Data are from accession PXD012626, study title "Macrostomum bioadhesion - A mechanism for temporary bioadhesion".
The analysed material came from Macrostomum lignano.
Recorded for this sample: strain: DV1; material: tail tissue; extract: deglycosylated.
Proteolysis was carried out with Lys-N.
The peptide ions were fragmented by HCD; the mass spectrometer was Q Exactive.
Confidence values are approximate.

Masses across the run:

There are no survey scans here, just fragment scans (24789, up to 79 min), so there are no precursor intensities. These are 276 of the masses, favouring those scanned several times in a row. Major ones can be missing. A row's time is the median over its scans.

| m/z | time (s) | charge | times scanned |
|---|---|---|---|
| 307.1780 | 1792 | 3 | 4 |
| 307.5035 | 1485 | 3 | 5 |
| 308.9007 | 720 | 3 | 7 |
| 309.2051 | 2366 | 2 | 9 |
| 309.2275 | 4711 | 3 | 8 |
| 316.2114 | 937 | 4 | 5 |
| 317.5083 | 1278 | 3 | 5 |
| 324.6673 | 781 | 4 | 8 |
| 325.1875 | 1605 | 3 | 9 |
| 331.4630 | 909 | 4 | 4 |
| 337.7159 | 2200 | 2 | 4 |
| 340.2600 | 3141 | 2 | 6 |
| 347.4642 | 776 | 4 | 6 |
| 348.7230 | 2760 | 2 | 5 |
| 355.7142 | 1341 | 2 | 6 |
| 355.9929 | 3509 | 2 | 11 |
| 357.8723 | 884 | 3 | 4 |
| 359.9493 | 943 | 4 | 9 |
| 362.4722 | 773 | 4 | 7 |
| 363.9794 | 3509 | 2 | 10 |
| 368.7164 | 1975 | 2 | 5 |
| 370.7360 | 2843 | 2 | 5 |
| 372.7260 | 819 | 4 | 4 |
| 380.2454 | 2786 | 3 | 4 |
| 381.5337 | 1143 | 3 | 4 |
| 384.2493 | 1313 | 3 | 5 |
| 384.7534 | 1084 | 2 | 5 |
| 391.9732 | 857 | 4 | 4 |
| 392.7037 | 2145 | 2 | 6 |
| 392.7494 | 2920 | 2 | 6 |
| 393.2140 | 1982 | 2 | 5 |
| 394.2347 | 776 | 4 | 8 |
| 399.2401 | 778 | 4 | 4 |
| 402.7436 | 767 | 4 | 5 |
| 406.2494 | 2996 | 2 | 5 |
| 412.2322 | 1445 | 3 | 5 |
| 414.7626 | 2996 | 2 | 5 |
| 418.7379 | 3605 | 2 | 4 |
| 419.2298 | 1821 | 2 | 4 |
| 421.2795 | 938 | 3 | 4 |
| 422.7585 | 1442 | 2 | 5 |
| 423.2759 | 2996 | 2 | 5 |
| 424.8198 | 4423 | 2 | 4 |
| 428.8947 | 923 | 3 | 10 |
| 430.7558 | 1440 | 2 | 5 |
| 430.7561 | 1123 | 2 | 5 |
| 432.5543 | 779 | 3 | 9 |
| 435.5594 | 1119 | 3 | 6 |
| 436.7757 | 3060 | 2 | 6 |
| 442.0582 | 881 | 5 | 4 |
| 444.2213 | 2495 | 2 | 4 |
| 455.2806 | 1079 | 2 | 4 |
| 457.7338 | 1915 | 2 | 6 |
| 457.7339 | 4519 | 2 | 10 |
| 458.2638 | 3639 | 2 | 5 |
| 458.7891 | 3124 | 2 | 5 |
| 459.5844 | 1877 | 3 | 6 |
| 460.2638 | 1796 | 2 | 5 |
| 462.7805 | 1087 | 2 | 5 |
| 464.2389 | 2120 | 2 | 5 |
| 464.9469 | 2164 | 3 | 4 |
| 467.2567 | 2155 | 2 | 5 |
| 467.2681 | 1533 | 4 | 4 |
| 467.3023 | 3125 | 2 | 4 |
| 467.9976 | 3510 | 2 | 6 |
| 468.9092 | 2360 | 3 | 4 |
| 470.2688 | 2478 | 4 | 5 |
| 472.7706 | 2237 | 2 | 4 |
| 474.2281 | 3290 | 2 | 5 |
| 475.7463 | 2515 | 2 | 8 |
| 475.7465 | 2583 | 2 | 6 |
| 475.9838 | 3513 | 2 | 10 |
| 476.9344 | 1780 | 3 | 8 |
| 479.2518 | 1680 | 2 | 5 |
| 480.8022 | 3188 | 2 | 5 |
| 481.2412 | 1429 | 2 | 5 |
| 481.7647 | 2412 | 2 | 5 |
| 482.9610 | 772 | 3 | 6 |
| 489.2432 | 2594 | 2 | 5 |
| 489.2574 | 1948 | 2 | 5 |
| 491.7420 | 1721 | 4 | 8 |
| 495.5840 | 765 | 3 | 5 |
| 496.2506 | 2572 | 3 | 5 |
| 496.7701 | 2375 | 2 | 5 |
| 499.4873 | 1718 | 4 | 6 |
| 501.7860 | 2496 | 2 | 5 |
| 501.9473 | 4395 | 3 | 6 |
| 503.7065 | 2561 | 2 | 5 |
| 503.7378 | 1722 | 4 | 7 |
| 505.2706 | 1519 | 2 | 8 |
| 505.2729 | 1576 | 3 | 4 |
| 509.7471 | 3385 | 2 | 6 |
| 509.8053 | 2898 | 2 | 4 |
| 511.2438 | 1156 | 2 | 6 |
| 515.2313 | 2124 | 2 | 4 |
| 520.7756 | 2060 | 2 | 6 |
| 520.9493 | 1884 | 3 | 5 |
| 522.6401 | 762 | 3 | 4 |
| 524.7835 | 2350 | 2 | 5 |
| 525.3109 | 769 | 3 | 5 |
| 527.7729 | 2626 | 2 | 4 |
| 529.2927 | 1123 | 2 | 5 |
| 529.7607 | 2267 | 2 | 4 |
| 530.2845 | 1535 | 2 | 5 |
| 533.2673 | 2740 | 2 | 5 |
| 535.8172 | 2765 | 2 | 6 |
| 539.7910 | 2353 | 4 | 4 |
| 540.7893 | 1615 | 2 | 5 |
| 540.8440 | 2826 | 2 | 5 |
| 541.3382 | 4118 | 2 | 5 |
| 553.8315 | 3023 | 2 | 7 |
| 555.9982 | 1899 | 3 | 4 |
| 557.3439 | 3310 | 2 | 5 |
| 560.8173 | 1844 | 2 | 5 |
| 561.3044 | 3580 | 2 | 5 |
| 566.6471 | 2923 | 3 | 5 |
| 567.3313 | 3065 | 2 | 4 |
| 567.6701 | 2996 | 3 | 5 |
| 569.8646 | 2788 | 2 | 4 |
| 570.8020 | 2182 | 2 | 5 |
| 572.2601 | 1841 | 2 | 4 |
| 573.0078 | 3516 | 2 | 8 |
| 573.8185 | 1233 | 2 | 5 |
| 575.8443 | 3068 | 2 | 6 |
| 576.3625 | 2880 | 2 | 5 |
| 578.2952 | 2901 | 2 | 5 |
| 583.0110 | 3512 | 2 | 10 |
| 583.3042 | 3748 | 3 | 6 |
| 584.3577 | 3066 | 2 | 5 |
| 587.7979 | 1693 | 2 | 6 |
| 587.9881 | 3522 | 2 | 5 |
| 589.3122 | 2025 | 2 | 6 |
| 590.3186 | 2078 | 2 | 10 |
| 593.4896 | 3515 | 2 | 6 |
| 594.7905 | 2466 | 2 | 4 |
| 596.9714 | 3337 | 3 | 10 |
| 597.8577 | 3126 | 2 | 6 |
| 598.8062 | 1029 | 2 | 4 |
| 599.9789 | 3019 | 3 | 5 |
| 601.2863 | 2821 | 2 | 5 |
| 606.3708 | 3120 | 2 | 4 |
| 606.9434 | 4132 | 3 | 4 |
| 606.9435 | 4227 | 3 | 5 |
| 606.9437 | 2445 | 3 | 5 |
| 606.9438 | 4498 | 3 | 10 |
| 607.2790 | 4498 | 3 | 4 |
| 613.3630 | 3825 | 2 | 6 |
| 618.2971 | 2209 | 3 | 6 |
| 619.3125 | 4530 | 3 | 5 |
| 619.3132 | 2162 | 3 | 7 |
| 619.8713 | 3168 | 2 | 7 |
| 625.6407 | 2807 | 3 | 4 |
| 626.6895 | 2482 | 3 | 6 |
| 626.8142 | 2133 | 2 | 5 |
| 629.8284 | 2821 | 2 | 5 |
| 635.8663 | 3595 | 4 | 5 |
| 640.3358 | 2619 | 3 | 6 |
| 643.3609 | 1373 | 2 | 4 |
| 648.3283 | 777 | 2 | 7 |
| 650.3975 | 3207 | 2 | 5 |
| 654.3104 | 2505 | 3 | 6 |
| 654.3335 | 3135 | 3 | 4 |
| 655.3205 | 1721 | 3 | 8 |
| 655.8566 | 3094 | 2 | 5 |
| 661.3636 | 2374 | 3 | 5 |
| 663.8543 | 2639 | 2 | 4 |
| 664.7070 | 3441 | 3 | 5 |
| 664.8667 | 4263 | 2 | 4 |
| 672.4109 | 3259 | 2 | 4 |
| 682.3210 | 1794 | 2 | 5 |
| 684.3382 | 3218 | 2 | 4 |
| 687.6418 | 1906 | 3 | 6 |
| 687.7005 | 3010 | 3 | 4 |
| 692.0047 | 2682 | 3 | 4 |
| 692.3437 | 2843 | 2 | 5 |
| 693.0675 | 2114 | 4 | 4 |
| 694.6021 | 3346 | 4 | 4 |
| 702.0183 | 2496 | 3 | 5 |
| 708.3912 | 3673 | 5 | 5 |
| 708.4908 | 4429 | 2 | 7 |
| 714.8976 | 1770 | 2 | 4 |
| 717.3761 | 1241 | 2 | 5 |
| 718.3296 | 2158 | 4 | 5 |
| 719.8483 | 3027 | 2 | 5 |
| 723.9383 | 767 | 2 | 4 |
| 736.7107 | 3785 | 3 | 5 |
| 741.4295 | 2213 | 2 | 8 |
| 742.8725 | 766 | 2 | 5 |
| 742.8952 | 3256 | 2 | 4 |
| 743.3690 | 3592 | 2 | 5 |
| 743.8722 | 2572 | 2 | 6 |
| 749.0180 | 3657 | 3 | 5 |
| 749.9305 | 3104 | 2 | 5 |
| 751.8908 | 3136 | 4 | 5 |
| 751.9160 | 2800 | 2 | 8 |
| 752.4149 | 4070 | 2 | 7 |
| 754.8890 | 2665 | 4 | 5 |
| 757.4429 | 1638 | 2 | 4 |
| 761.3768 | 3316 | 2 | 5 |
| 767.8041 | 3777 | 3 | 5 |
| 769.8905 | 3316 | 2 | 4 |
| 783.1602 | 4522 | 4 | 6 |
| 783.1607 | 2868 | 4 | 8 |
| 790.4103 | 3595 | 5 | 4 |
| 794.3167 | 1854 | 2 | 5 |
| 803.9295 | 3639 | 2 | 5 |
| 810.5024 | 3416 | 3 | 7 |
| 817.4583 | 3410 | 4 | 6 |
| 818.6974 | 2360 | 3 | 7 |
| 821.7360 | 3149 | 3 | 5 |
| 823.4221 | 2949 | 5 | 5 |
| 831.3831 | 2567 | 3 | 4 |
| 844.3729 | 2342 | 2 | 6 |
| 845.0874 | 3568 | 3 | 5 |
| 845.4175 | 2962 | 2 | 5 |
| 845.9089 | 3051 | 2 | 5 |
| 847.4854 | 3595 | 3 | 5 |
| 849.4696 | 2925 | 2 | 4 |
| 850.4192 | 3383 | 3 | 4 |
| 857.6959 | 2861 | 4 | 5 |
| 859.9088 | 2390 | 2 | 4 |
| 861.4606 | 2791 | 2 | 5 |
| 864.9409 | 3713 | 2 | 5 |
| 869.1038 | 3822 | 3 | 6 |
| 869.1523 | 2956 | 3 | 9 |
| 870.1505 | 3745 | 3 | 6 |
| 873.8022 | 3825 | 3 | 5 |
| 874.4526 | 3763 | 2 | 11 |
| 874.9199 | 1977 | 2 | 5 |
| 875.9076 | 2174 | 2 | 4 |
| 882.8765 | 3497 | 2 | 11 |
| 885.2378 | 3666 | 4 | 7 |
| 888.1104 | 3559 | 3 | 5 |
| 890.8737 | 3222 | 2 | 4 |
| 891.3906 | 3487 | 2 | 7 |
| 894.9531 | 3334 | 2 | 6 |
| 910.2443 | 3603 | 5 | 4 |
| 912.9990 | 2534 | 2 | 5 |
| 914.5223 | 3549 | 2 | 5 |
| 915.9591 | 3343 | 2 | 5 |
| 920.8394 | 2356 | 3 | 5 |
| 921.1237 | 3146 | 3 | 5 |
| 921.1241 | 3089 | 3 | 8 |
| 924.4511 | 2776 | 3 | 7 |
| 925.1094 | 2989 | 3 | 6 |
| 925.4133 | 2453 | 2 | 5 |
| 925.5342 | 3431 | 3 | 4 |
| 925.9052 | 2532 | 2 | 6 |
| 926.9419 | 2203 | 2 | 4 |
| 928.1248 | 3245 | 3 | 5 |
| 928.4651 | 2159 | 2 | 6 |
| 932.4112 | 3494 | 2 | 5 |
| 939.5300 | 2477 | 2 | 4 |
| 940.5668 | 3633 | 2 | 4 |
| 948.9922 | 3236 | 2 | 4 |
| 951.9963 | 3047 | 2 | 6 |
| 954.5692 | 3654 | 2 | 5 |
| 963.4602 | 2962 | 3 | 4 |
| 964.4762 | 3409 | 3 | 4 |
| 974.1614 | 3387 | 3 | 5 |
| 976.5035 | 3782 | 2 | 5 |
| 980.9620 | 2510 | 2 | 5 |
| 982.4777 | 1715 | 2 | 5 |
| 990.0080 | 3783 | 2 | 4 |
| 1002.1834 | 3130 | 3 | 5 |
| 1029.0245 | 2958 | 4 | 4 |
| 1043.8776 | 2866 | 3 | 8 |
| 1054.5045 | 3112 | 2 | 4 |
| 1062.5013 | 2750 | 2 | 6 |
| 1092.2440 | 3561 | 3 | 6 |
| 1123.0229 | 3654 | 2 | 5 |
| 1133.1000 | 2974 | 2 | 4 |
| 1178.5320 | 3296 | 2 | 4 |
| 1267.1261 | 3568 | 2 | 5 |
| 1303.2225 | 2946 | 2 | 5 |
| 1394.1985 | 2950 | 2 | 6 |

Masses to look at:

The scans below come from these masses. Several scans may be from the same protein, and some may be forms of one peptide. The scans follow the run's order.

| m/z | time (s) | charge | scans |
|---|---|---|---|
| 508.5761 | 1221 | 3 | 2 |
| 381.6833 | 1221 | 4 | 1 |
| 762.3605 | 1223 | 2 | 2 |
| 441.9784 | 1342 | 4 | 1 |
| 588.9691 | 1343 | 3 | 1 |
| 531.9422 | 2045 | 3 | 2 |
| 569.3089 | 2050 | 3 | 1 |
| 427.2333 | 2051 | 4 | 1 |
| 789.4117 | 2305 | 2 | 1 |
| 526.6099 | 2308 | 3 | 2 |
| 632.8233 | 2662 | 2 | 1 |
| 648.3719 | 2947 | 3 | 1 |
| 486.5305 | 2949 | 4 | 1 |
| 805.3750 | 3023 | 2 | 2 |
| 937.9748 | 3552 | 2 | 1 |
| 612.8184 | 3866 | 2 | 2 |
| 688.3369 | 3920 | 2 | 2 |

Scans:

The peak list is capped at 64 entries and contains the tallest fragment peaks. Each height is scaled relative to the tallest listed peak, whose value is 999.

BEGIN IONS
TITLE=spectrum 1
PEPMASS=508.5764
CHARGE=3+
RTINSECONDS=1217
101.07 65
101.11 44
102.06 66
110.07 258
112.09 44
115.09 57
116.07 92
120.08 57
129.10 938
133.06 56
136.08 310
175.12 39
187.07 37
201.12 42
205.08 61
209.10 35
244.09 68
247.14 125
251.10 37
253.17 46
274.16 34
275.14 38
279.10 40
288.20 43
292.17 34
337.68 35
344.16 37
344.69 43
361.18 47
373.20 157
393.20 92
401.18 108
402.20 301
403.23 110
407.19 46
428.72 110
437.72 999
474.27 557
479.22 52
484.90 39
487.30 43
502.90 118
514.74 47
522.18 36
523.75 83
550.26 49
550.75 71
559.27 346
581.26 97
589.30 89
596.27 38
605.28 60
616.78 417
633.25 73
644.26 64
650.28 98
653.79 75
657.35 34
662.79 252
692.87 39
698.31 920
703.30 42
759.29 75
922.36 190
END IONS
Peak labels:
Q immonium: 101.07
a1: 101.11
E immonium: 102.06
R-NH3 immonium: 112.09
Y immonium: 136.08
y2-H2O: 187.07
y2: 205.08
int(DQ): 244.09
int(YD-CO): 251.10
b2-H2O: 274.16
b2-NH3: 275.14
int(YD): 279.10
b2: 292.17
y3-NH3: 344.16
y3: 361.18
y6++: 373.20
int(DER): 401.18
b3: 407.19
y7-H2O++: 428.72
y7++: 437.72
y4: 474.27
p-NH3+++: 502.90
int(YDQD): 522.18
y9-H2O++: 550.26
y9-NH3++: 550.75
y9++: 559.27
y5: 589.30
y10++: 616.78
b5-NH3: 633.25
b5: 650.28
y11++: 698.31
ID: KYDQDERDLRDA
Confidence in the match: firm
Also possible: none close
Protein: EF-hand domain-containing protein (BOX15_Mlig012703g3, A0A267H0I8)

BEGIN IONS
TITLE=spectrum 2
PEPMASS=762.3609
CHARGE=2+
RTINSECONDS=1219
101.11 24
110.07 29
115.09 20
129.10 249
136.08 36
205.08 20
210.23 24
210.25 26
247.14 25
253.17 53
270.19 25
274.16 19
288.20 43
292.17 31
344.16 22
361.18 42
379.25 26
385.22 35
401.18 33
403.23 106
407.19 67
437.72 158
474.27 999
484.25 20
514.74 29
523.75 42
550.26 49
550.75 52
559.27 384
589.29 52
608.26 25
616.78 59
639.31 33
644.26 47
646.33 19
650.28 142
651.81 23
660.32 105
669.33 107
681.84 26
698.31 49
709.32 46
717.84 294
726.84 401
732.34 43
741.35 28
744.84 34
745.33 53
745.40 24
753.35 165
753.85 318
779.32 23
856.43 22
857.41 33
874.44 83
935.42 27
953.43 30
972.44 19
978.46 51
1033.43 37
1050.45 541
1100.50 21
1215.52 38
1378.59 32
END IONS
The same neutral mass as scan 1, at another charge and at about the same time. Recurring here: scan 1's y2, y3, y4, y5, y7++, y9++, y10++ and y11++.
Peak labels:
a1: 101.11
Y immonium: 136.08
y2: 205.08
int(LR): 270.19
b2-H2O: 274.16
b2: 292.17
y3-NH3: 344.16
y3: 361.18
int(RDL): 385.22
int(DER): 401.18
b3: 407.19
y7++: 437.72
y4: 474.27
y9-H2O++: 550.26
y9-NH3++: 550.75
y9++: 559.27
y5: 589.29
y10-NH3++: 608.26
y10++: 616.78
b5: 650.28
b10-NH3++: 651.81
b10++: 660.32
y11++: 698.31
b11-NH3++: 709.32
b11++: 717.84
y6: 745.40
p-H2O++: 753.35
p-NH3++: 753.85
b6: 779.32
y7-H2O: 856.43
y7-NH3: 857.41
y7: 874.44
b7: 935.42
y8-NH3: 972.44
b8-NH3: 1033.43
b8: 1050.45
y9-NH3: 1100.50
y10-NH3: 1215.52
y11-NH3: 1378.59
ID: KYDQDERDLRDA
Confidence in the match: firm
Also possible: none close
Protein: EF-hand domain-containing protein (BOX15_Mlig012703g3, A0A267H0I8)

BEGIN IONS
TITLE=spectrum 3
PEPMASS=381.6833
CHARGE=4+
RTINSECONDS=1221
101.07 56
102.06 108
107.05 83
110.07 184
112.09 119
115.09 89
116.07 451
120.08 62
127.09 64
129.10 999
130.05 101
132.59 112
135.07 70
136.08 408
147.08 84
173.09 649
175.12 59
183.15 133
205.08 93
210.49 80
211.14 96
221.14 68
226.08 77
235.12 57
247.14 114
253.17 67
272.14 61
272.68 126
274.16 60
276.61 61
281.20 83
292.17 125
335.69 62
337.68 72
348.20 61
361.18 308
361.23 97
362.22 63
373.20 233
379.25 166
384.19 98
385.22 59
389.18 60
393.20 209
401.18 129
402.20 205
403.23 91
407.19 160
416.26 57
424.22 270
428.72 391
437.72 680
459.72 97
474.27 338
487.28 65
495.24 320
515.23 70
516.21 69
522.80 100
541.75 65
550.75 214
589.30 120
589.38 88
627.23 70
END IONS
Same neutral mass as scan 2, at another charge and at about the same time. Recurring here: that scan's b2, b3, y2, y3, y4, y5 and y7++.
Peak labels:
Q immonium: 101.07
E immonium: 102.06
R-NH3 immonium: 112.09
Y immonium: 136.08
y2: 205.08
b2-H2O: 274.16
b2: 292.17
y3: 361.18
y6++: 373.20
int(RDL): 385.22
b3-H2O: 389.18
int(DER): 401.18
b3: 407.19
y7-H2O++: 428.72
y7++: 437.72
y4: 474.27
y8++: 495.24
int(DERD): 516.21
y9-NH3++: 550.75
y5: 589.30
ID: KYDQDERDLRDA
Confidence in the match: firm
Also possible: none close
Protein: EF-hand domain-containing protein (BOX15_Mlig012703g3, A0A267H0I8)

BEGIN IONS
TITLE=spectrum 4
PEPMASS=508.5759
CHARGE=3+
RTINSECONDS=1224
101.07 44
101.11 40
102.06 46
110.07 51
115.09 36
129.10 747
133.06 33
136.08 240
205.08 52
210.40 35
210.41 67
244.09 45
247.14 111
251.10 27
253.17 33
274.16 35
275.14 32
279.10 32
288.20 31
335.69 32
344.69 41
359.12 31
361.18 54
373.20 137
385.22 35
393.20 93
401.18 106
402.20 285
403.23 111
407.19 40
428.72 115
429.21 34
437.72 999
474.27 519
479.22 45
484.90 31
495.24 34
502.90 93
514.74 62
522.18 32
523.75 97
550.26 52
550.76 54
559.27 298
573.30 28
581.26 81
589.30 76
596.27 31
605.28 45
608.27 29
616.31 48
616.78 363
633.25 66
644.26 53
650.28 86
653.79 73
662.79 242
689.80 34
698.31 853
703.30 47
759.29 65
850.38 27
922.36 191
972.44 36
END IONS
The same neutral mass as scan 2, in a different charge state and at about the same time. Recurring here: scan 2's y2, y3, y4, y5, y7++, y9++, y10++ and y11++.
Peak labels:
Q immonium: 101.07
a1: 101.11
E immonium: 102.06
Y immonium: 136.08
y2: 205.08
int(DQ): 244.09
int(YD-CO): 251.10
b2-H2O: 274.16
b2-NH3: 275.14
int(YD): 279.10
int(DQD): 359.12
y3: 361.18
y6++: 373.20
int(RDL): 385.22
int(DER): 401.18
b3: 407.19
y7-H2O++: 428.72
y7-NH3++: 429.21
y7++: 437.72
y4: 474.27
y8++: 495.24
p-NH3+++: 502.90
int(YDQD): 522.18
y9-H2O++: 550.26
y9-NH3++: 550.76
y9++: 559.27
y5: 589.30
y10-NH3++: 608.27
y10++: 616.78
b5-NH3: 633.25
b5: 650.28
y11-NH3++: 689.80
y11++: 698.31
y8-NH3: 972.44
ID: KYDQDERDLRDA
Confidence in the match: firm
Also possible: none close
Protein: EF-hand domain-containing protein (BOX15_Mlig012703g3, A0A267H0I8)

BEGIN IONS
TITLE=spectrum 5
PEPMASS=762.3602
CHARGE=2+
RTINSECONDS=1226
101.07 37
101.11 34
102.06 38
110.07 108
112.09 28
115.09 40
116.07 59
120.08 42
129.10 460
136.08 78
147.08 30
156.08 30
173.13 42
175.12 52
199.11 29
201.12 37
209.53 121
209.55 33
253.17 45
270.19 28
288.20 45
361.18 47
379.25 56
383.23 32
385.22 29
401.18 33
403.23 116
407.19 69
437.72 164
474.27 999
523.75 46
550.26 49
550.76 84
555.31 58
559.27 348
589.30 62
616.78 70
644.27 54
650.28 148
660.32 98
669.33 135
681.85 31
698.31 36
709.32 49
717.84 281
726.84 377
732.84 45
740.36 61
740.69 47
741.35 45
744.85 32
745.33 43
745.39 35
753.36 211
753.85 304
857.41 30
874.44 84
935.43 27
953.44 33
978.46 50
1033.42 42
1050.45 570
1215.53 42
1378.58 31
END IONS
Same neutral mass as scan 4, in a different charge state and at about the same time. Recurring here: that scan's b5, y3, y4, y5, y7++, y9++, y10++ and y11++.
Peak labels:
Q immonium: 101.07
a1: 101.11
E immonium: 102.06
R-NH3 immonium: 112.09
Y immonium: 136.08
int(LR): 270.19
y3: 361.18
int(RDL): 385.22
int(DER): 401.18
b3: 407.19
y7++: 437.72
y4: 474.27
y9-H2O++: 550.26
y9-NH3++: 550.76
y9++: 559.27
y5: 589.30
y10++: 616.78
b5: 650.28
b10++: 660.32
y11++: 698.31
b11-NH3++: 709.32
b11++: 717.84
y6: 745.39
p-H2O++: 753.36
p-NH3++: 753.85
y7-NH3: 857.41
y7: 874.44
b7: 935.43
b8-NH3: 1033.42
b8: 1050.45
y10-NH3: 1215.53
y11-NH3: 1378.58
ID: KYDQDERDLRDA
Confidence in the match: firm
Also possible: none close
Protein: EF-hand domain-containing protein (BOX15_Mlig012703g3, A0A267H0I8)

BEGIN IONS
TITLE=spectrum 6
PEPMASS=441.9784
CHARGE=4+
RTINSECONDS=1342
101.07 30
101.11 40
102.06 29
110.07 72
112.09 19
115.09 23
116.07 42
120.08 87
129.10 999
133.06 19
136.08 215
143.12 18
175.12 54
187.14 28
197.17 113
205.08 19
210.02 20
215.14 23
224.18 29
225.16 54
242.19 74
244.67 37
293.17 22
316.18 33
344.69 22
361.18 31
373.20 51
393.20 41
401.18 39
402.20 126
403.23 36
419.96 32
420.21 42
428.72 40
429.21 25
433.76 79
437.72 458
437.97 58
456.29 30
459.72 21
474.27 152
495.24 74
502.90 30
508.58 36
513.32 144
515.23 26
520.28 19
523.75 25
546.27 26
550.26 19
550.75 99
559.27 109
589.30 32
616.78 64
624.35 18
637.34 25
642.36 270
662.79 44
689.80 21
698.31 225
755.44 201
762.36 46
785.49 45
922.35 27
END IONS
Relative to scan 1, the neutral mass is about 241.18 Da heavier. Shared peaks include that scan's y3, y4, y5, y6++, y7++, y9++, y10++ and y11++.
Peak labels:
Q immonium: 101.07
a1: 101.11
E immonium: 102.06
R-NH3 immonium: 112.09
Y immonium: 136.08
y2: 205.08
b2-H2O: 224.18
b2-NH3: 225.16
b2: 242.19
b5-NH3++: 316.18
y3: 361.18
y6++: 373.20
int(DER): 401.18
y7-H2O++: 428.72
y7-NH3++: 429.21
y7++: 437.72
y4: 474.27
y8++: 495.24
y12+++: 508.58
int(LKYD): 520.28
y13+++: 546.27
y9-H2O++: 550.26
y9-NH3++: 550.75
y9++: 559.27
y5: 589.30
y10++: 616.78
y11-NH3++: 689.80
y11++: 698.31
y12++: 762.36
ID: KLKYDQDERDLRDA
Confidence in the match: firm
Also possible: none close
Protein: EF-hand domain-containing protein (BOX15_Mlig012703g3, A0A267H0I8)

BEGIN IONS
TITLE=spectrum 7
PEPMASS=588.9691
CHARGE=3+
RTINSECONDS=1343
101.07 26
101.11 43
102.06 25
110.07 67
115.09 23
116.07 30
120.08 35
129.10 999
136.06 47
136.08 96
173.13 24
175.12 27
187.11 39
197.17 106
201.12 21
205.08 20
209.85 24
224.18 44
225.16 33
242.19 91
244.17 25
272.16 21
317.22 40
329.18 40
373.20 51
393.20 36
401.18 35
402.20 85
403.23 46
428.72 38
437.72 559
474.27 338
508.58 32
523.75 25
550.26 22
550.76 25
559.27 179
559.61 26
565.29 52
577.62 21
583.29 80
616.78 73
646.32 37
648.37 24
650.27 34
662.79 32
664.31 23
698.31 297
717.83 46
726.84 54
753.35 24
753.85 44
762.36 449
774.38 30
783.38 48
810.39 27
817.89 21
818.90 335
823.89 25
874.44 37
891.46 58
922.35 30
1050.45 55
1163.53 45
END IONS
Same neutral mass as scan 6, in a different charge state and at about the same time. Shared peaks include that scan's y4, y6++, y7++, y9++, y10++, y11++, y12++ and y12+++.
Peak labels:
Q immonium: 101.07
a1: 101.11
E immonium: 102.06
Y immonium: 136.08
y2: 205.08
b2-H2O: 224.18
b2-NH3: 225.16
b2: 242.19
y6++: 373.20
int(DER): 401.18
y7-H2O++: 428.72
y7++: 437.72
y4: 474.27
y12+++: 508.58
y9-H2O++: 550.26
y9-NH3++: 550.76
y9++: 559.27
p-NH3+++: 583.29
y10++: 616.78
b10++: 646.32
b5: 648.37
y11++: 698.31
y12-H2O++: 753.35
y12-NH3++: 753.85
y12++: 762.36
y13-NH3++: 810.39
y13++: 818.90
y7: 874.44
b7: 891.46
ID: KLKYDQDERDLRDA
Confidence in the match: firm
Also possible: none close
Protein: EF-hand domain-containing protein (BOX15_Mlig012703g3, A0A267H0I8)

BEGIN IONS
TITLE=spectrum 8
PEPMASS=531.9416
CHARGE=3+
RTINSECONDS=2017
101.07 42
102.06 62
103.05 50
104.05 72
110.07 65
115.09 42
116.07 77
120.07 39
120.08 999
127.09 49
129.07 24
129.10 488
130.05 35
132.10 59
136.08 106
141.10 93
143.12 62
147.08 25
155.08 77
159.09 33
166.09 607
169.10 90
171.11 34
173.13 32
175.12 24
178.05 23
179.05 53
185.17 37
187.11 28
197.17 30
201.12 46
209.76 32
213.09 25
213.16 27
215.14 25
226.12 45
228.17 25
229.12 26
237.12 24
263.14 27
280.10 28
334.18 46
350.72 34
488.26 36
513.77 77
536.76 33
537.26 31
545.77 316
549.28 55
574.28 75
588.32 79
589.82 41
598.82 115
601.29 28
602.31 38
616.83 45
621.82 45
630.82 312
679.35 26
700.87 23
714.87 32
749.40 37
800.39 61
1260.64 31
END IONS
Peak labels:
Q immonium: 101.07
M immonium: 104.05
F immonium: 120.08
int(GP-CO): 127.09
int(LG-CO): 143.12
int(GP): 155.08
y1: 166.09
b2-NH3: 169.10
int(LG): 171.11
int(IS-CO): 173.13
int(IS): 201.12
int(GPA): 226.12
int(DL): 229.12
y2: 237.12
y3: 334.18
b9++: 488.26
b10-H2O++: 536.76
b10-NH3++: 537.26
b10++: 545.77
b11++: 602.31
b12-H2O++: 621.82
b12++: 630.82
b13++: 679.35
b14++: 714.87
b12: 1260.64
ID: KGQGRISTM[+15.9949]DLGPAF
Confidence in the match: good
Also possible: none close
Protein: EF-hand domain-containing protein (BOX15_Mlig012703g3, A0A267H0I8)

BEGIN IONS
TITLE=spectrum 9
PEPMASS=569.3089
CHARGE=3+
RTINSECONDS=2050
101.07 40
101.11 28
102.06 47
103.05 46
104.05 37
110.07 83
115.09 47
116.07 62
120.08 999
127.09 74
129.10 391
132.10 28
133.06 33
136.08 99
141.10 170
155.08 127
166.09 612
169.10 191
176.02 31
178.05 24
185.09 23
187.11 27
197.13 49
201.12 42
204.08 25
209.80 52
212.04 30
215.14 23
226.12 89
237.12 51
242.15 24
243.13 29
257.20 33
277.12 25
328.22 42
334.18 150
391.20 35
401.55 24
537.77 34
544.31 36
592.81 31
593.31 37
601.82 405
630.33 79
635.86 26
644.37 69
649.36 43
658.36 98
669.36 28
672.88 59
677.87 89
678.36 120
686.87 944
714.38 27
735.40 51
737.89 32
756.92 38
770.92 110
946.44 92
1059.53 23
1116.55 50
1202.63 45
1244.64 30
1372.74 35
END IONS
Compared with scan 8, this peptide measures about 112.10 Da heavier. The peaks in common include that scan's y1, y2 and y3. Moved by the same mass, divided by the ion's charge: scan 8's b9++ to 544.31 (b10++ here), b10++ to 601.82 (b11++ here), b11++ to 658.36 (b12++ here), b12 to 1372.74 (b13 here), b12++ to 686.87 (b13++ here).
Peak labels:
Q immonium: 101.07
a1: 101.11
M immonium: 104.05
F immonium: 120.08
int(GP-CO): 127.09
b2++: 129.10
int(PA-CO): 141.10
int(GP): 155.08
y1: 166.09
int(PA): 169.10
int(IS): 201.12
int(GPA): 226.12
y2: 237.12
b2: 257.20
y3: 334.18
y4: 391.20
b10++: 544.31
b11-H2O++: 592.81
b11-NH3++: 593.31
b11++: 601.82
b12-H2O++: 649.36
b12++: 658.36
b13-H2O++: 677.87
b13-NH3++: 678.36
b13++: 686.87
b14++: 735.40
b15++: 770.92
b11: 1202.63
b13: 1372.74
ID: KKGQGRISTMDLGPAF
Confidence in the match: good
Also possible: none close
Protein: EF-hand domain-containing protein (BOX15_Mlig012703g3, A0A267H0I8)

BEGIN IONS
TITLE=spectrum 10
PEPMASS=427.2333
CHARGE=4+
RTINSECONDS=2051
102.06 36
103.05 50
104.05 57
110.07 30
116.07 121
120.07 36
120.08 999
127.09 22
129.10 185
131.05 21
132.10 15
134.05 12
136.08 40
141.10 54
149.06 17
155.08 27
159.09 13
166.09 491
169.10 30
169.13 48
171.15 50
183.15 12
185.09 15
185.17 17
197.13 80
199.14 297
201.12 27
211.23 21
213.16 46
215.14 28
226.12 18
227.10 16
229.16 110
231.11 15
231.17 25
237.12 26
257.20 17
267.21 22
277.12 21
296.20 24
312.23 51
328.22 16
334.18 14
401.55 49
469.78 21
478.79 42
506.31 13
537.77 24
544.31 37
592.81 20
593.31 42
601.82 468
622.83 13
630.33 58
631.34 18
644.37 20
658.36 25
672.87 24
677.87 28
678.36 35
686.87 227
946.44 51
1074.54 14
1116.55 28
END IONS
The same neutral mass as scan 9, in a different charge state and at about the same time. Recurring here: scan 9's b2++, b10++, b11++, b12++, b13++, y1, y2 and y3.
Peak labels:
M immonium: 104.05
F immonium: 120.08
int(GP-CO): 127.09
b2++: 129.10
int(PA-CO): 141.10
int(GP): 155.08
y1: 166.09
int(PA): 169.10
int(IS): 201.12
int(GPA): 226.12
y2: 237.12
b2: 257.20
y3: 334.18
b11+++: 401.55
b9-H2O++: 469.78
b9++: 478.79
b10++: 544.31
b11-H2O++: 592.81
b11-NH3++: 593.31
b11++: 601.82
b12++: 658.36
b13-H2O++: 677.87
b13-NH3++: 678.36
b13++: 686.87
ID: KKGQGRISTMDLGPAF
Confidence in the match: firm
Also possible: none close
Protein: EF-hand domain-containing protein (BOX15_Mlig012703g3, A0A267H0I8)

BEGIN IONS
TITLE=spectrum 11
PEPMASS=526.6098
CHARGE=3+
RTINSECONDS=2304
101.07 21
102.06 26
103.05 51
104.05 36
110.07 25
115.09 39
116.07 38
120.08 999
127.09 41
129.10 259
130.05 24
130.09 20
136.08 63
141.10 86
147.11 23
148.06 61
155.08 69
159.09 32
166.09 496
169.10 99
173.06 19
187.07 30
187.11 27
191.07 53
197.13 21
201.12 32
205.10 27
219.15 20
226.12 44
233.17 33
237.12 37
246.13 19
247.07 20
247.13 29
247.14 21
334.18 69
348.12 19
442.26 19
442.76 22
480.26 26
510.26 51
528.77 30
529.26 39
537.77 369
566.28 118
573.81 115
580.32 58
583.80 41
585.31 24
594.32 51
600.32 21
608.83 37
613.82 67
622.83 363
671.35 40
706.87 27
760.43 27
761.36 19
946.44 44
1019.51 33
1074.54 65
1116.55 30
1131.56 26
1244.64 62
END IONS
Against scan 8, the neutral mass is about 16.00 Da lighter. The peaks in common include scan 8's y1, y2 and y3. Shifted by that mass, divided by the ion's charge: that scan's b9++ to 480.26, b10++ to 537.77, b11++ to 594.32, b12 to 1244.64, b12++ to 622.83.
Peak labels:
Q immonium: 101.07
M immonium: 104.05
F immonium: 120.08
int(GP-CO): 127.09
int(GP): 155.08
y1: 166.09
b2-NH3: 169.10
int(IS): 201.12
int(GPA): 226.12
y2: 237.12
int(MD): 247.07
y3: 334.18
int(TMD): 348.12
b9++: 480.26
b10-H2O++: 528.77
b10-NH3++: 529.26
b10++: 537.77
b11-H2O++: 585.31
b11++: 594.32
b12-H2O++: 613.82
b12++: 622.83
b13++: 671.35
b14++: 706.87
b10: 1074.54
b12: 1244.64
ID: KGQGRISTMDLGPAF
Confidence in the match: good
Also possible: none close
Protein: EF-hand domain-containing protein (BOX15_Mlig012703g3, A0A267H0I8)

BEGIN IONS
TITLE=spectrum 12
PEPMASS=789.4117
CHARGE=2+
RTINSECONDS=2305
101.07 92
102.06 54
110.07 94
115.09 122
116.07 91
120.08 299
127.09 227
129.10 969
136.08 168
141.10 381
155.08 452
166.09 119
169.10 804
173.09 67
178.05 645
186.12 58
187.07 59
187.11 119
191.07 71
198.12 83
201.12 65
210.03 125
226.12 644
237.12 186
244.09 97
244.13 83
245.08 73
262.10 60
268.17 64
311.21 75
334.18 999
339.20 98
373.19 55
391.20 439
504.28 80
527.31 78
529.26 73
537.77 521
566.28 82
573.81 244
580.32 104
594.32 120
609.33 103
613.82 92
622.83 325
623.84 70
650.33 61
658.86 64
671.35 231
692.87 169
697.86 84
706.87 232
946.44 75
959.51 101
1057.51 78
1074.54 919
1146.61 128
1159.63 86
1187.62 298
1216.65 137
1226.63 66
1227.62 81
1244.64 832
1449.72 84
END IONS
Same neutral mass as scan 11, in a different charge state and at about the same time. The peaks in common include that scan's b11++, b12, b12++, b13++, b14++, y1, y2 and y3.
Peak labels:
Q immonium: 101.07
F immonium: 120.08
int(GP-CO): 127.09
int(GP): 155.08
y1: 166.09
b2-NH3: 169.10
b2: 186.12
int(IS): 201.12
int(GPA): 226.12
y2: 237.12
int(LGP): 268.17
y3: 334.18
int(LGPA): 339.20
y4-H2O: 373.19
y4: 391.20
y5: 504.28
b5: 527.31
b10-NH3++: 529.26
b10++: 537.77
b11++: 594.32
b12-H2O++: 613.82
b12++: 622.83
b13++: 671.35
b14-H2O++: 697.86
b14++: 706.87
b9: 959.51
b10-NH3: 1057.51
b10: 1074.54
a11: 1159.63
b11: 1187.62
a12: 1216.65
b12-H2O: 1226.63
b12-NH3: 1227.62
b12: 1244.64
y14: 1449.72
ID: KGQGRISTMDLGPAF
Confidence in the match: firm
Also possible: none close
Protein: EF-hand domain-containing protein (BOX15_Mlig012703g3, A0A267H0I8)

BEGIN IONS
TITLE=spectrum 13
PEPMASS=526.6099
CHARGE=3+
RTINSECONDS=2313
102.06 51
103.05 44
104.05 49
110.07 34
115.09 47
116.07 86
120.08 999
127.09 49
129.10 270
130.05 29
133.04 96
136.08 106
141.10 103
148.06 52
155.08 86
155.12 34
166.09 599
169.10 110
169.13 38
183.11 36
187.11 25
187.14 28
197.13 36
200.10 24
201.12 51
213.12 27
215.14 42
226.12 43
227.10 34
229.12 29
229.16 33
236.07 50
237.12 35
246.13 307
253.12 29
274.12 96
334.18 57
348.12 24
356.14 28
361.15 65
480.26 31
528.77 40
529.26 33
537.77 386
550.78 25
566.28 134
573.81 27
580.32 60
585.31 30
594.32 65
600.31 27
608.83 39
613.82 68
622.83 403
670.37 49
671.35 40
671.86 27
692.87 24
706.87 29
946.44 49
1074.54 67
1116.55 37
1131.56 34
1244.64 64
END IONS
Same precursor as scan 11 and at about the same time. The peaks in common include that scan's b11++, b12, b12++, b13++, b14++, y1, y2 and y3.
Peak labels:
M immonium: 104.05
F immonium: 120.08
int(GP-CO): 127.09
int(GP): 155.08
y1: 166.09
b2-NH3: 169.10
int(IS-H2O): 183.11
int(IS): 201.12
int(GPA): 226.12
int(DL): 229.12
y2: 237.12
y3: 334.18
int(TMD): 348.12
b9++: 480.26
b10-H2O++: 528.77
b10-NH3++: 529.26
b10++: 537.77
b11-H2O++: 585.31
b11++: 594.32
b12-H2O++: 613.82
b12++: 622.83
b13++: 671.35
b14++: 706.87
b10: 1074.54
b12: 1244.64
ID: KGQGRISTMDLGPAF
Confidence in the match: good
Also possible: none close
Protein: EF-hand domain-containing protein (BOX15_Mlig012703g3, A0A267H0I8)

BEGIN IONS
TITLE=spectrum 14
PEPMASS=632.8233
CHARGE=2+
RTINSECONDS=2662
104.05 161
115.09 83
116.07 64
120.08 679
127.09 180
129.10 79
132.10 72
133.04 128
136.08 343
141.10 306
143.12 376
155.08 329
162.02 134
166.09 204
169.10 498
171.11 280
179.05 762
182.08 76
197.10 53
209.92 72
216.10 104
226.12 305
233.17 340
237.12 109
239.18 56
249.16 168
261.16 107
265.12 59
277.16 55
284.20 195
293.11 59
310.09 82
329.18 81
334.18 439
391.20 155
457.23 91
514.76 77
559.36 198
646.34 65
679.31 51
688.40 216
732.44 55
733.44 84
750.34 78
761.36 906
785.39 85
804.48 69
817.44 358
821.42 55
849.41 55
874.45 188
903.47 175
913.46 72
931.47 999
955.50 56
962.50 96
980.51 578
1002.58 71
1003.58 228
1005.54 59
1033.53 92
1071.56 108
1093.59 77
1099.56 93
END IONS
Compared with scan 11, this peptide measures about 313.18 Da lighter. Shared peaks include scan 11's y1, y2 and y3. Shifted by that mass, divided by the ion's charge: scan 11's b10 to 761.36 (b7 here), b12 to 931.47 (b9 here), b13++ to 514.76 (b10++ here).
Peak labels:
M immonium: 104.05
F immonium: 120.08
y1: 166.09
b2-NH3: 197.10
int(GPA): 226.12
y2: 237.12
y3: 334.18
y4: 391.20
b9-H2O++: 457.23
b10++: 514.76
b6: 646.34
y7: 750.34
b7: 761.36
b8: 874.45
a9: 903.47
b9-H2O: 913.46
b9: 931.47
a11: 1071.56
b11: 1099.56
ID: GRISTMDLGPAF
Confidence in the match: firm
Also possible: none close
Protein: EF-hand domain-containing protein (BOX15_Mlig012703g3, A0A267H0I8)

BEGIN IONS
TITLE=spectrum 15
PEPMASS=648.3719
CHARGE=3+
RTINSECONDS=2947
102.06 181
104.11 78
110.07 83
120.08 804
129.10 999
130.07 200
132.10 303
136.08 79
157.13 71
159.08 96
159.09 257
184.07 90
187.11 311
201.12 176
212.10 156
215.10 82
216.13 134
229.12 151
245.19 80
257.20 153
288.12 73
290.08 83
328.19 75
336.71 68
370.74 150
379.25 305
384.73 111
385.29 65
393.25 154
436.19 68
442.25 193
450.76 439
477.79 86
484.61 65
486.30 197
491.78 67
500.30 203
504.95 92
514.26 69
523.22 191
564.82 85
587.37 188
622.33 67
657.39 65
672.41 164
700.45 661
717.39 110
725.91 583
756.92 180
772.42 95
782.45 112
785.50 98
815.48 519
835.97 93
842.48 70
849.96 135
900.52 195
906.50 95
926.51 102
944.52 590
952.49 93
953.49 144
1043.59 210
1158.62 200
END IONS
Peak labels:
E immonium: 102.06
b2++: 129.10
y1: 132.10
int(TG): 159.08
W immonium: 159.09
int(DV-CO): 187.11
int(ID-CO): 201.12
int(DV): 215.10
int(ID): 229.12
y2: 245.19
b2: 257.20
int(TGE): 288.12
b6-NH3++: 328.19
b6++: 336.71
b7-NH3++: 384.73
b3: 385.29
b7++: 393.25
b8-NH3++: 442.25
b8++: 450.76
b9-NH3++: 491.78
b9++: 500.30
int(EDLR): 514.26
b10++: 564.82
y4: 587.37
b11++: 622.33
b6: 672.41
y5: 700.45
b13++: 756.92
b7: 785.50
y6: 815.48
b14++: 849.96
b8: 900.52
b15++: 906.50
y7-H2O: 926.51
y7: 944.52
y8: 1043.59
y9: 1158.62
ID: KKKTGEIDVEDLRWLL
Confidence in the match: firm
Also possible: none close
Protein: EF-hand domain-containing protein (BOX15_Mlig012703g3, A0A267H0I8)

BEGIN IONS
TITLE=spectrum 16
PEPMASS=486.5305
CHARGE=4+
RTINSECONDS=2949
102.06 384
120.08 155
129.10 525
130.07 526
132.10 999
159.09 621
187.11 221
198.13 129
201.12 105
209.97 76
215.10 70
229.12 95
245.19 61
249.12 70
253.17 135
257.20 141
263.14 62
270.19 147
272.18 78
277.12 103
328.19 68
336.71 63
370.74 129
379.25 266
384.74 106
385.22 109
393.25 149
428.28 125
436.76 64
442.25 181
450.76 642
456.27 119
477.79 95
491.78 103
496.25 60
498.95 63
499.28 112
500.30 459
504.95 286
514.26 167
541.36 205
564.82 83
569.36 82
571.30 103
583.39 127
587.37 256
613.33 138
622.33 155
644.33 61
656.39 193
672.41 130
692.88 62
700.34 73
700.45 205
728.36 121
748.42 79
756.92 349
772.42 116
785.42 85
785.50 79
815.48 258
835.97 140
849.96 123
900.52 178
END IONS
Same neutral mass as scan 15, at another charge and at about the same time. The peaks in common include that scan's b11++, b13++, b14++, y1, y2, y4, y5 and y6.
Peak labels:
E immonium: 102.06
b2++: 129.10
y1: 132.10
W immonium: 159.09
int(DV-CO): 187.11
int(ID-CO): 201.12
int(DV): 215.10
int(ID): 229.12
y2: 245.19
b2: 257.20
int(LR): 270.19
b6-NH3++: 328.19
b6++: 336.71
b7-NH3++: 384.74
b7++: 393.25
b8-NH3++: 442.25
b8++: 450.76
int(LRW): 456.27
b9-NH3++: 491.78
b9++: 500.30
b13+++: 504.95
int(EDLR): 514.26
b10++: 564.82
y4-H2O: 569.36
y9-NH3++: 571.30
y4: 587.37
b11-H2O++: 613.33
b11++: 622.33
b6: 672.41
y5: 700.45
b13-NH3++: 748.42
b13++: 756.92
y6: 815.48
b14++: 849.96
b8: 900.52
ID: KKKTGEIDVEDLRWLL
Confidence in the match: firm
Also possible: none close
Protein: EF-hand domain-containing protein (BOX15_Mlig012703g3, A0A267H0I8)

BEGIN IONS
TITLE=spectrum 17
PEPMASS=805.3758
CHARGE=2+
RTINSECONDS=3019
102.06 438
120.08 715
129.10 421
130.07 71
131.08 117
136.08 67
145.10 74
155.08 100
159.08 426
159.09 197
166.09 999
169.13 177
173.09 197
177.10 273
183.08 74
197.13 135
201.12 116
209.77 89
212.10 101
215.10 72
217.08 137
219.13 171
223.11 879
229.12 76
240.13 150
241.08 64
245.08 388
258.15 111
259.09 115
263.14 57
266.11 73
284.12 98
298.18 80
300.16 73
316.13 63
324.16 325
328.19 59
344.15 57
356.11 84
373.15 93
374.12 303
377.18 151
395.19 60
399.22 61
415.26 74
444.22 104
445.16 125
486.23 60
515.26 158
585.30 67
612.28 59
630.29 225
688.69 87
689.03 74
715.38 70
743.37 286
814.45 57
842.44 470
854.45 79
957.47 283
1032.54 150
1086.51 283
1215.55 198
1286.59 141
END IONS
Peak labels:
E immonium: 102.06
F immonium: 120.08
int(TG-CO): 131.08
int(AT-CO): 145.10
int(AT-H2O): 155.08
int(TG): 159.08
W immonium: 159.09
y1: 166.09
int(AT): 173.09
int(DL-CO): 201.12
int(VD): 215.10
int(DE-CO): 217.08
y2: 223.11
int(DL): 229.12
b2-H2O: 240.13
int(EE-H2O): 241.08
int(DE): 245.08
b2: 258.15
int(EE): 259.09
int(ADL): 300.16
int(EW): 316.13
y3: 324.16
int(DLV): 328.19
int(VDE): 344.15
int(DEE-H2O): 356.11
int(WAD): 373.15
int(DEE): 374.12
y4-H2O: 377.18
y4: 395.19
int(ADLV): 399.22
b3: 444.22
int(DEEA): 445.16
int(WADL): 486.23
b4: 515.26
b5-H2O: 612.28
b5: 630.29
a6: 715.38
b6: 743.37
a7: 814.45
b7: 842.44
b8: 957.47
b9: 1086.51
b10: 1215.55
b11: 1286.59
ID: KEWADLVDEEATGF
Confidence in the match: firm
Also possible: none close
Protein: EF-hand domain-containing protein (BOX15_Mlig012703g3, A0A267H0I8)

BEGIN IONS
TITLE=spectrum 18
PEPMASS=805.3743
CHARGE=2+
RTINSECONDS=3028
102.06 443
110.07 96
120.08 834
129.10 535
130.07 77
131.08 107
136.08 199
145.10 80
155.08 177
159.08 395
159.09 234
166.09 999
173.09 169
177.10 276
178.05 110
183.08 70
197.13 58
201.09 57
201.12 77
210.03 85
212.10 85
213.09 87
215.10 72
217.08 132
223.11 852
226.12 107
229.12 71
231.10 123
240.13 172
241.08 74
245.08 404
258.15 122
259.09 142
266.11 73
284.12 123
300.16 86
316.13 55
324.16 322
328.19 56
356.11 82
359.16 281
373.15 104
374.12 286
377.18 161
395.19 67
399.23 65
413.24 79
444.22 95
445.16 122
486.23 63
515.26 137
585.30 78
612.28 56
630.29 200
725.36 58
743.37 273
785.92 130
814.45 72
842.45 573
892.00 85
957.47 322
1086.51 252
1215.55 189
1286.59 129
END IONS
The same precursor as scan 17 and at about the same time. Shared peaks include that scan's b8, b9, b10, b11, y1, y2, y3 and y4.
Peak labels:
E immonium: 102.06
F immonium: 120.08
int(TG-CO): 131.08
int(AT-CO): 145.10
int(AT-H2O): 155.08
int(TG): 159.08
W immonium: 159.09
y1: 166.09
int(AT): 173.09
int(EA-H2O): 183.08
int(EA): 201.09
int(DL-CO): 201.12
int(VD): 215.10
int(DE-CO): 217.08
y2: 223.11
int(DL): 229.12
int(EE-CO): 231.10
b2-H2O: 240.13
int(EE-H2O): 241.08
int(DE): 245.08
b2: 258.15
int(EE): 259.09
int(ADL): 300.16
int(EW): 316.13
y3: 324.16
int(DLV): 328.19
int(DEE-H2O): 356.11
int(EATG): 359.16
int(WAD): 373.15
int(DEE): 374.12
y4-H2O: 377.18
y4: 395.19
int(ADLV): 399.23
b3: 444.22
int(DEEA): 445.16
int(WADL): 486.23
b4: 515.26
b5-H2O: 612.28
b5: 630.29
b6-H2O: 725.36
b6: 743.37
a7: 814.45
b7: 842.45
b8: 957.47
b9: 1086.51
b10: 1215.55
b11: 1286.59
ID: KEWADLVDEEATGF
Confidence in the match: firm
Also possible: none close
Protein: EF-hand domain-containing protein (BOX15_Mlig012703g3, A0A267H0I8)

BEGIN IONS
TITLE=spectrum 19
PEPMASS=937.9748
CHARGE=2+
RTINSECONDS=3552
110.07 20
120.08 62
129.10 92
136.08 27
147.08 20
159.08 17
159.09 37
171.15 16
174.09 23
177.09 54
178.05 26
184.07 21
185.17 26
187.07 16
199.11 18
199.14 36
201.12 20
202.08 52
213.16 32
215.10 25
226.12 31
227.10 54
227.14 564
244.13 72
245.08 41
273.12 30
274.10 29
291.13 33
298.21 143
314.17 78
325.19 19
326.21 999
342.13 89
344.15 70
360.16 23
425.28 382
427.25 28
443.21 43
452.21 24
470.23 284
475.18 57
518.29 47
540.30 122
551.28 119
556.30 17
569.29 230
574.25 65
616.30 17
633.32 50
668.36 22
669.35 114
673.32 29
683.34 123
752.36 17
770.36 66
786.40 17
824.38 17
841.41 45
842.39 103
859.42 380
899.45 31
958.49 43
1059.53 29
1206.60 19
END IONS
Peak labels:
F immonium: 120.08
y2-H2O: 159.08
int(NS-CO): 174.09
y2: 177.09
int(NS-H2O): 184.07
int(LV-CO): 185.17
int(PE-CO): 199.11
a2: 199.14
int(TV): 201.12
int(NS): 202.08
int(LV): 213.16
int(VD): 215.10
int(PE): 227.10
b2: 227.14
int(DK): 244.13
int(DE): 245.08
y3-H2O: 273.12
y3-NH3: 274.10
y3: 291.13
a3: 298.21
int(VVD): 314.17
b3: 326.21
int(PED): 342.13
int(VDE): 344.15
b4: 425.28
int(LVVD): 427.25
int(VVDE): 443.21
int(PEDK): 470.23
y5: 518.29
b5: 540.30
int(PEDKV): 569.29
y6-NH3: 616.30
y6: 633.32
b6: 669.35
int(PEDKVN): 683.34
y8-H2O: 841.41
y8-NH3: 842.39
y8: 859.42
b8-H2O: 899.45
y9: 958.49
y10: 1059.53
y11: 1206.60
ID: [+42.0106]-ALVVDEFTVPEDKVNSA
Confidence in the match: firm
Also possible: none close
Protein: EF-hand domain-containing protein (BOX15_Mlig012703g3, A0A267H0I8)

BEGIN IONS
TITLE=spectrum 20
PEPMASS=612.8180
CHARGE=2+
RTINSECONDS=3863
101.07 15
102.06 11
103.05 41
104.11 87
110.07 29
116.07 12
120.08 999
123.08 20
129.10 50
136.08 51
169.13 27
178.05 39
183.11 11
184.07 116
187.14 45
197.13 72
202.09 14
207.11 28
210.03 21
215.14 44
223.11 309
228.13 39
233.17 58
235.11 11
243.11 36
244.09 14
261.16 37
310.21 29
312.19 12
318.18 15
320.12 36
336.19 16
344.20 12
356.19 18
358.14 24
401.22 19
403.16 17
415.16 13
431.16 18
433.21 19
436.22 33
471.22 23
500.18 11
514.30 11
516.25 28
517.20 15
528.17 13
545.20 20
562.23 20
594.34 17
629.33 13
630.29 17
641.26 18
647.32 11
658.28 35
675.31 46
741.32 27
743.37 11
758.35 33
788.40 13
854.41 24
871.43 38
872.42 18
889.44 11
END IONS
Peak labels:
Q immonium: 101.07
F immonium: 120.08
int(LT-CO): 187.14
int(LT-H2O): 197.13
int(LT): 215.14
y2: 223.11
b2: 228.13
int(FL-CO): 233.17
int(NQ): 243.11
int(QD): 244.09
int(FL): 261.16
y3-H2O: 318.18
int(DGF): 320.12
y3: 336.19
b3: 356.19
int(NQD): 358.14
int(NQDG): 415.16
int(DGFL): 433.21
b4: 471.22
a6: 647.32
b6-NH3: 658.28
b6: 675.31
b7: 788.40
b8-H2O: 871.43
b8: 889.44
ID: INQDGFLTLFG
Confidence in the match: firm
Also possible: none close
Protein: EF-hand domain-containing protein (BOX15_Mlig012703g3, A0A267H0I8)

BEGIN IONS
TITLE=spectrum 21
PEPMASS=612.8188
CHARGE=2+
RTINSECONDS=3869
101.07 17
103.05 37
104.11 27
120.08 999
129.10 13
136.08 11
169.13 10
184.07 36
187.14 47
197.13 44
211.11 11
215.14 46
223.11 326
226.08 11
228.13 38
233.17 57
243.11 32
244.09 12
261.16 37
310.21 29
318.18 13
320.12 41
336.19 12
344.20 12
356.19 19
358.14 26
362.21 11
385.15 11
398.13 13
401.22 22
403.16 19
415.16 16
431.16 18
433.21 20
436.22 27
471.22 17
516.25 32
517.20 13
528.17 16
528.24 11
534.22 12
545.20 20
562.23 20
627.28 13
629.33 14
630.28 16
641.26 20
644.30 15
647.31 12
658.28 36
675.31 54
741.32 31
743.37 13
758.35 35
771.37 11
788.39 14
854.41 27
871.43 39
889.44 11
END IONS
Same precursor as scan 20 and at about the same time. Shared peaks include scan 20's b2, b3, b4, b6, b7, b8, y2 and y3.
Peak labels:
Q immonium: 101.07
F immonium: 120.08
int(LT-CO): 187.14
int(LT-H2O): 197.13
b2-NH3: 211.11
int(LT): 215.14
y2: 223.11
b2: 228.13
int(FL-CO): 233.17
int(NQ): 243.11
int(QD): 244.09
int(FL): 261.16
y3-H2O: 318.18
int(DGF): 320.12
y3: 336.19
int(FLT-H2O): 344.20
b3: 356.19
int(NQD): 358.14
int(FLT): 362.21
int(NQDG): 415.16
int(DGFL): 433.21
b4: 471.22
b5: 528.24
a6: 647.31
b6-NH3: 658.28
b6: 675.31
b7-NH3: 771.37
b7: 788.39
b8-H2O: 871.43
b8: 889.44
ID: INQDGFLTLFG
Confidence in the match: firm
Also possible: none close
Protein: EF-hand domain-containing protein (BOX15_Mlig012703g3, A0A267H0I8)

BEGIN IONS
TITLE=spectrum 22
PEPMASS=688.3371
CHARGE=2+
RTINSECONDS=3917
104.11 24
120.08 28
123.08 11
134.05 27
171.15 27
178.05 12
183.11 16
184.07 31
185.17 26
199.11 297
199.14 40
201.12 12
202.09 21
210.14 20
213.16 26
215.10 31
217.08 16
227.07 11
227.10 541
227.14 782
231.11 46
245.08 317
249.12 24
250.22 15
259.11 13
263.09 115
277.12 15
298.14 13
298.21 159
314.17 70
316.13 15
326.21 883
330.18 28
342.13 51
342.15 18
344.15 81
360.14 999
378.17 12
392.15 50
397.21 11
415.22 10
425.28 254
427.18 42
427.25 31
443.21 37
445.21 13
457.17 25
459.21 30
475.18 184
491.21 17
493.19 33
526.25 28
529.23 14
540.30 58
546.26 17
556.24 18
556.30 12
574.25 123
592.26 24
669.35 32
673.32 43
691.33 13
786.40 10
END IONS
Compared with scan 19, the neutral mass is about 499.28 Da lighter. Shared peaks include scan 19's b2, b3, b4, b5 and b6. Shifted by that mass: that scan's y6 to 134.05 (y1 here), y8 to 360.14 (y3 here), y9 to 459.21 (y4 here).
Peak labels:
F immonium: 120.08
y1: 134.05
int(TV-H2O): 183.11
int(LV-CO): 185.17
int(PE-CO): 199.11
a2: 199.14
int(TV): 201.12
int(LV): 213.16
int(VD): 215.10
int(PE): 227.10
b2: 227.14
int(FT-H2O): 231.11
y2-H2O: 245.08
int(FT): 249.12
int(EF-H2O): 259.11
y2: 263.09
int(EF): 277.12
a3: 298.21
int(VVD): 314.17
b3: 326.21
y3-H2O: 342.13
int(VDE): 344.15
y3: 360.14
int(EFT): 378.17
int(DEF): 392.15
b4: 425.28
int(LVVD): 427.25
int(VVDE): 443.21
y4: 459.21
int(VDEF): 491.21
int(DEFT): 493.19
b5: 540.30
b6: 669.35
ID: [+42.0106]-ALVVDEFTVPED
Confidence in the match: firm
Also possible: none close
Protein: EF-hand domain-containing protein (BOX15_Mlig012703g3, A0A267H0I8)

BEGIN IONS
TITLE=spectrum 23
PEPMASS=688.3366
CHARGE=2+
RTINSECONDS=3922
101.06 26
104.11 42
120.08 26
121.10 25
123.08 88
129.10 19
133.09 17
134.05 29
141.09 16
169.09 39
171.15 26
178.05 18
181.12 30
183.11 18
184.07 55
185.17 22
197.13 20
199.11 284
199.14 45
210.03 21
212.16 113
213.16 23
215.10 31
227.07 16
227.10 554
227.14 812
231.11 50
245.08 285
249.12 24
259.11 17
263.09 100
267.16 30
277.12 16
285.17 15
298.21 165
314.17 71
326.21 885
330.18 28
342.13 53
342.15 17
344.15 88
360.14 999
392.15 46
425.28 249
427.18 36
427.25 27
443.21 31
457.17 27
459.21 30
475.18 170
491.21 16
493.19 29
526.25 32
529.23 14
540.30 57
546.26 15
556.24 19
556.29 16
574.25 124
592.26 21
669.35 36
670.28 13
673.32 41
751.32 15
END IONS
Same precursor as scan 22 and at about the same time. Recurring here: that scan's b3, b4, b5, b6, y1, y2, y3 and y4.
Peak labels:
F immonium: 120.08
y1: 134.05
int(LV-CO): 185.17
int(VP): 197.13
int(PE-CO): 199.11
a2: 199.14
int(LV): 213.16
int(VD): 215.10
int(PE): 227.10
b2: 227.14
int(FT-H2O): 231.11
y2-H2O: 245.08
int(FT): 249.12
int(EF-H2O): 259.11
y2: 263.09
int(EF): 277.12
a3: 298.21
int(VVD): 314.17
b3: 326.21
y3-H2O: 342.13
int(VDE): 344.15
y3: 360.14
int(DEF): 392.15
b4: 425.28
int(LVVD): 427.25
int(VVDE): 443.21
y4: 459.21
int(VDEF): 491.21
int(DEFT): 493.19
b5: 540.30
b6: 669.35
ID: [+42.0106]-ALVVDEFTVPED
Confidence in the match: firm
Also possible: none close
Protein: EF-hand domain-containing protein (BOX15_Mlig012703g3, A0A267H0I8)

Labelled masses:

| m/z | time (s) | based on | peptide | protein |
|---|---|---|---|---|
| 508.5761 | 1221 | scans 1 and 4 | KYDQDERDLRDA | EF-hand domain-containing protein (A0A267H0I8) |
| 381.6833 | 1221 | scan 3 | KYDQDERDLRDA | EF-hand domain-containing protein (A0A267H0I8) |
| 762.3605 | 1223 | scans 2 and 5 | KYDQDERDLRDA | EF-hand domain-containing protein (A0A267H0I8) |
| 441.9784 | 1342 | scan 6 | KLKYDQDERDLRDA | EF-hand domain-containing protein (A0A267H0I8) |
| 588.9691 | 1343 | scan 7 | KLKYDQDERDLRDA | EF-hand domain-containing protein (A0A267H0I8) |
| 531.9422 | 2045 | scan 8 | KGQGRISTM[+15.9949]DLGPAF | EF-hand domain-containing protein (A0A267H0I8) |
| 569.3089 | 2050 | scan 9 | KKGQGRISTMDLGPAF | EF-hand domain-containing protein (A0A267H0I8) |
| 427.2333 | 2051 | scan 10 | KKGQGRISTMDLGPAF | EF-hand domain-containing protein (A0A267H0I8) |
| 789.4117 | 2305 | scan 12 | KGQGRISTMDLGPAF | EF-hand domain-containing protein (A0A267H0I8) |
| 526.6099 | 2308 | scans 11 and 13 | KGQGRISTMDLGPAF | EF-hand domain-containing protein (A0A267H0I8) |
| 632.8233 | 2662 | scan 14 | GRISTMDLGPAF | EF-hand domain-containing protein (A0A267H0I8) |
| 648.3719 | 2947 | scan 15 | KKKTGEIDVEDLRWLL | EF-hand domain-containing protein (A0A267H0I8) |
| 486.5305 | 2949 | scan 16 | KKKTGEIDVEDLRWLL | EF-hand domain-containing protein (A0A267H0I8) |
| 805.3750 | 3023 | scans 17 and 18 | KEWADLVDEEATGF | EF-hand domain-containing protein (A0A267H0I8) |
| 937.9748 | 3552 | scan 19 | [+42.0106]-ALVVDEFTVPEDKVNSA | EF-hand domain-containing protein (A0A267H0I8) |
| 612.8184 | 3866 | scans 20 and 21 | INQDGFLTLFG | EF-hand domain-containing protein (A0A267H0I8) |
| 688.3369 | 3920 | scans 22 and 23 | [+42.0106]-ALVVDEFTVPED | EF-hand domain-containing protein (A0A267H0I8) |

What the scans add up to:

- Scans 1, 2, 3, 4, 5, 6, 7, 8, 9, 10, 11, 12, 13, 14, 15, 16, 17, 18, 19, 20, 21, 22 and 23: 10 peptides of EF-hand domain-containing protein (BOX15_Mlig012703g3, A0A267H0I8). These scans cover residues 36-52, 61-76, 89-113, 115-128 and 134-149 of its 188 residues.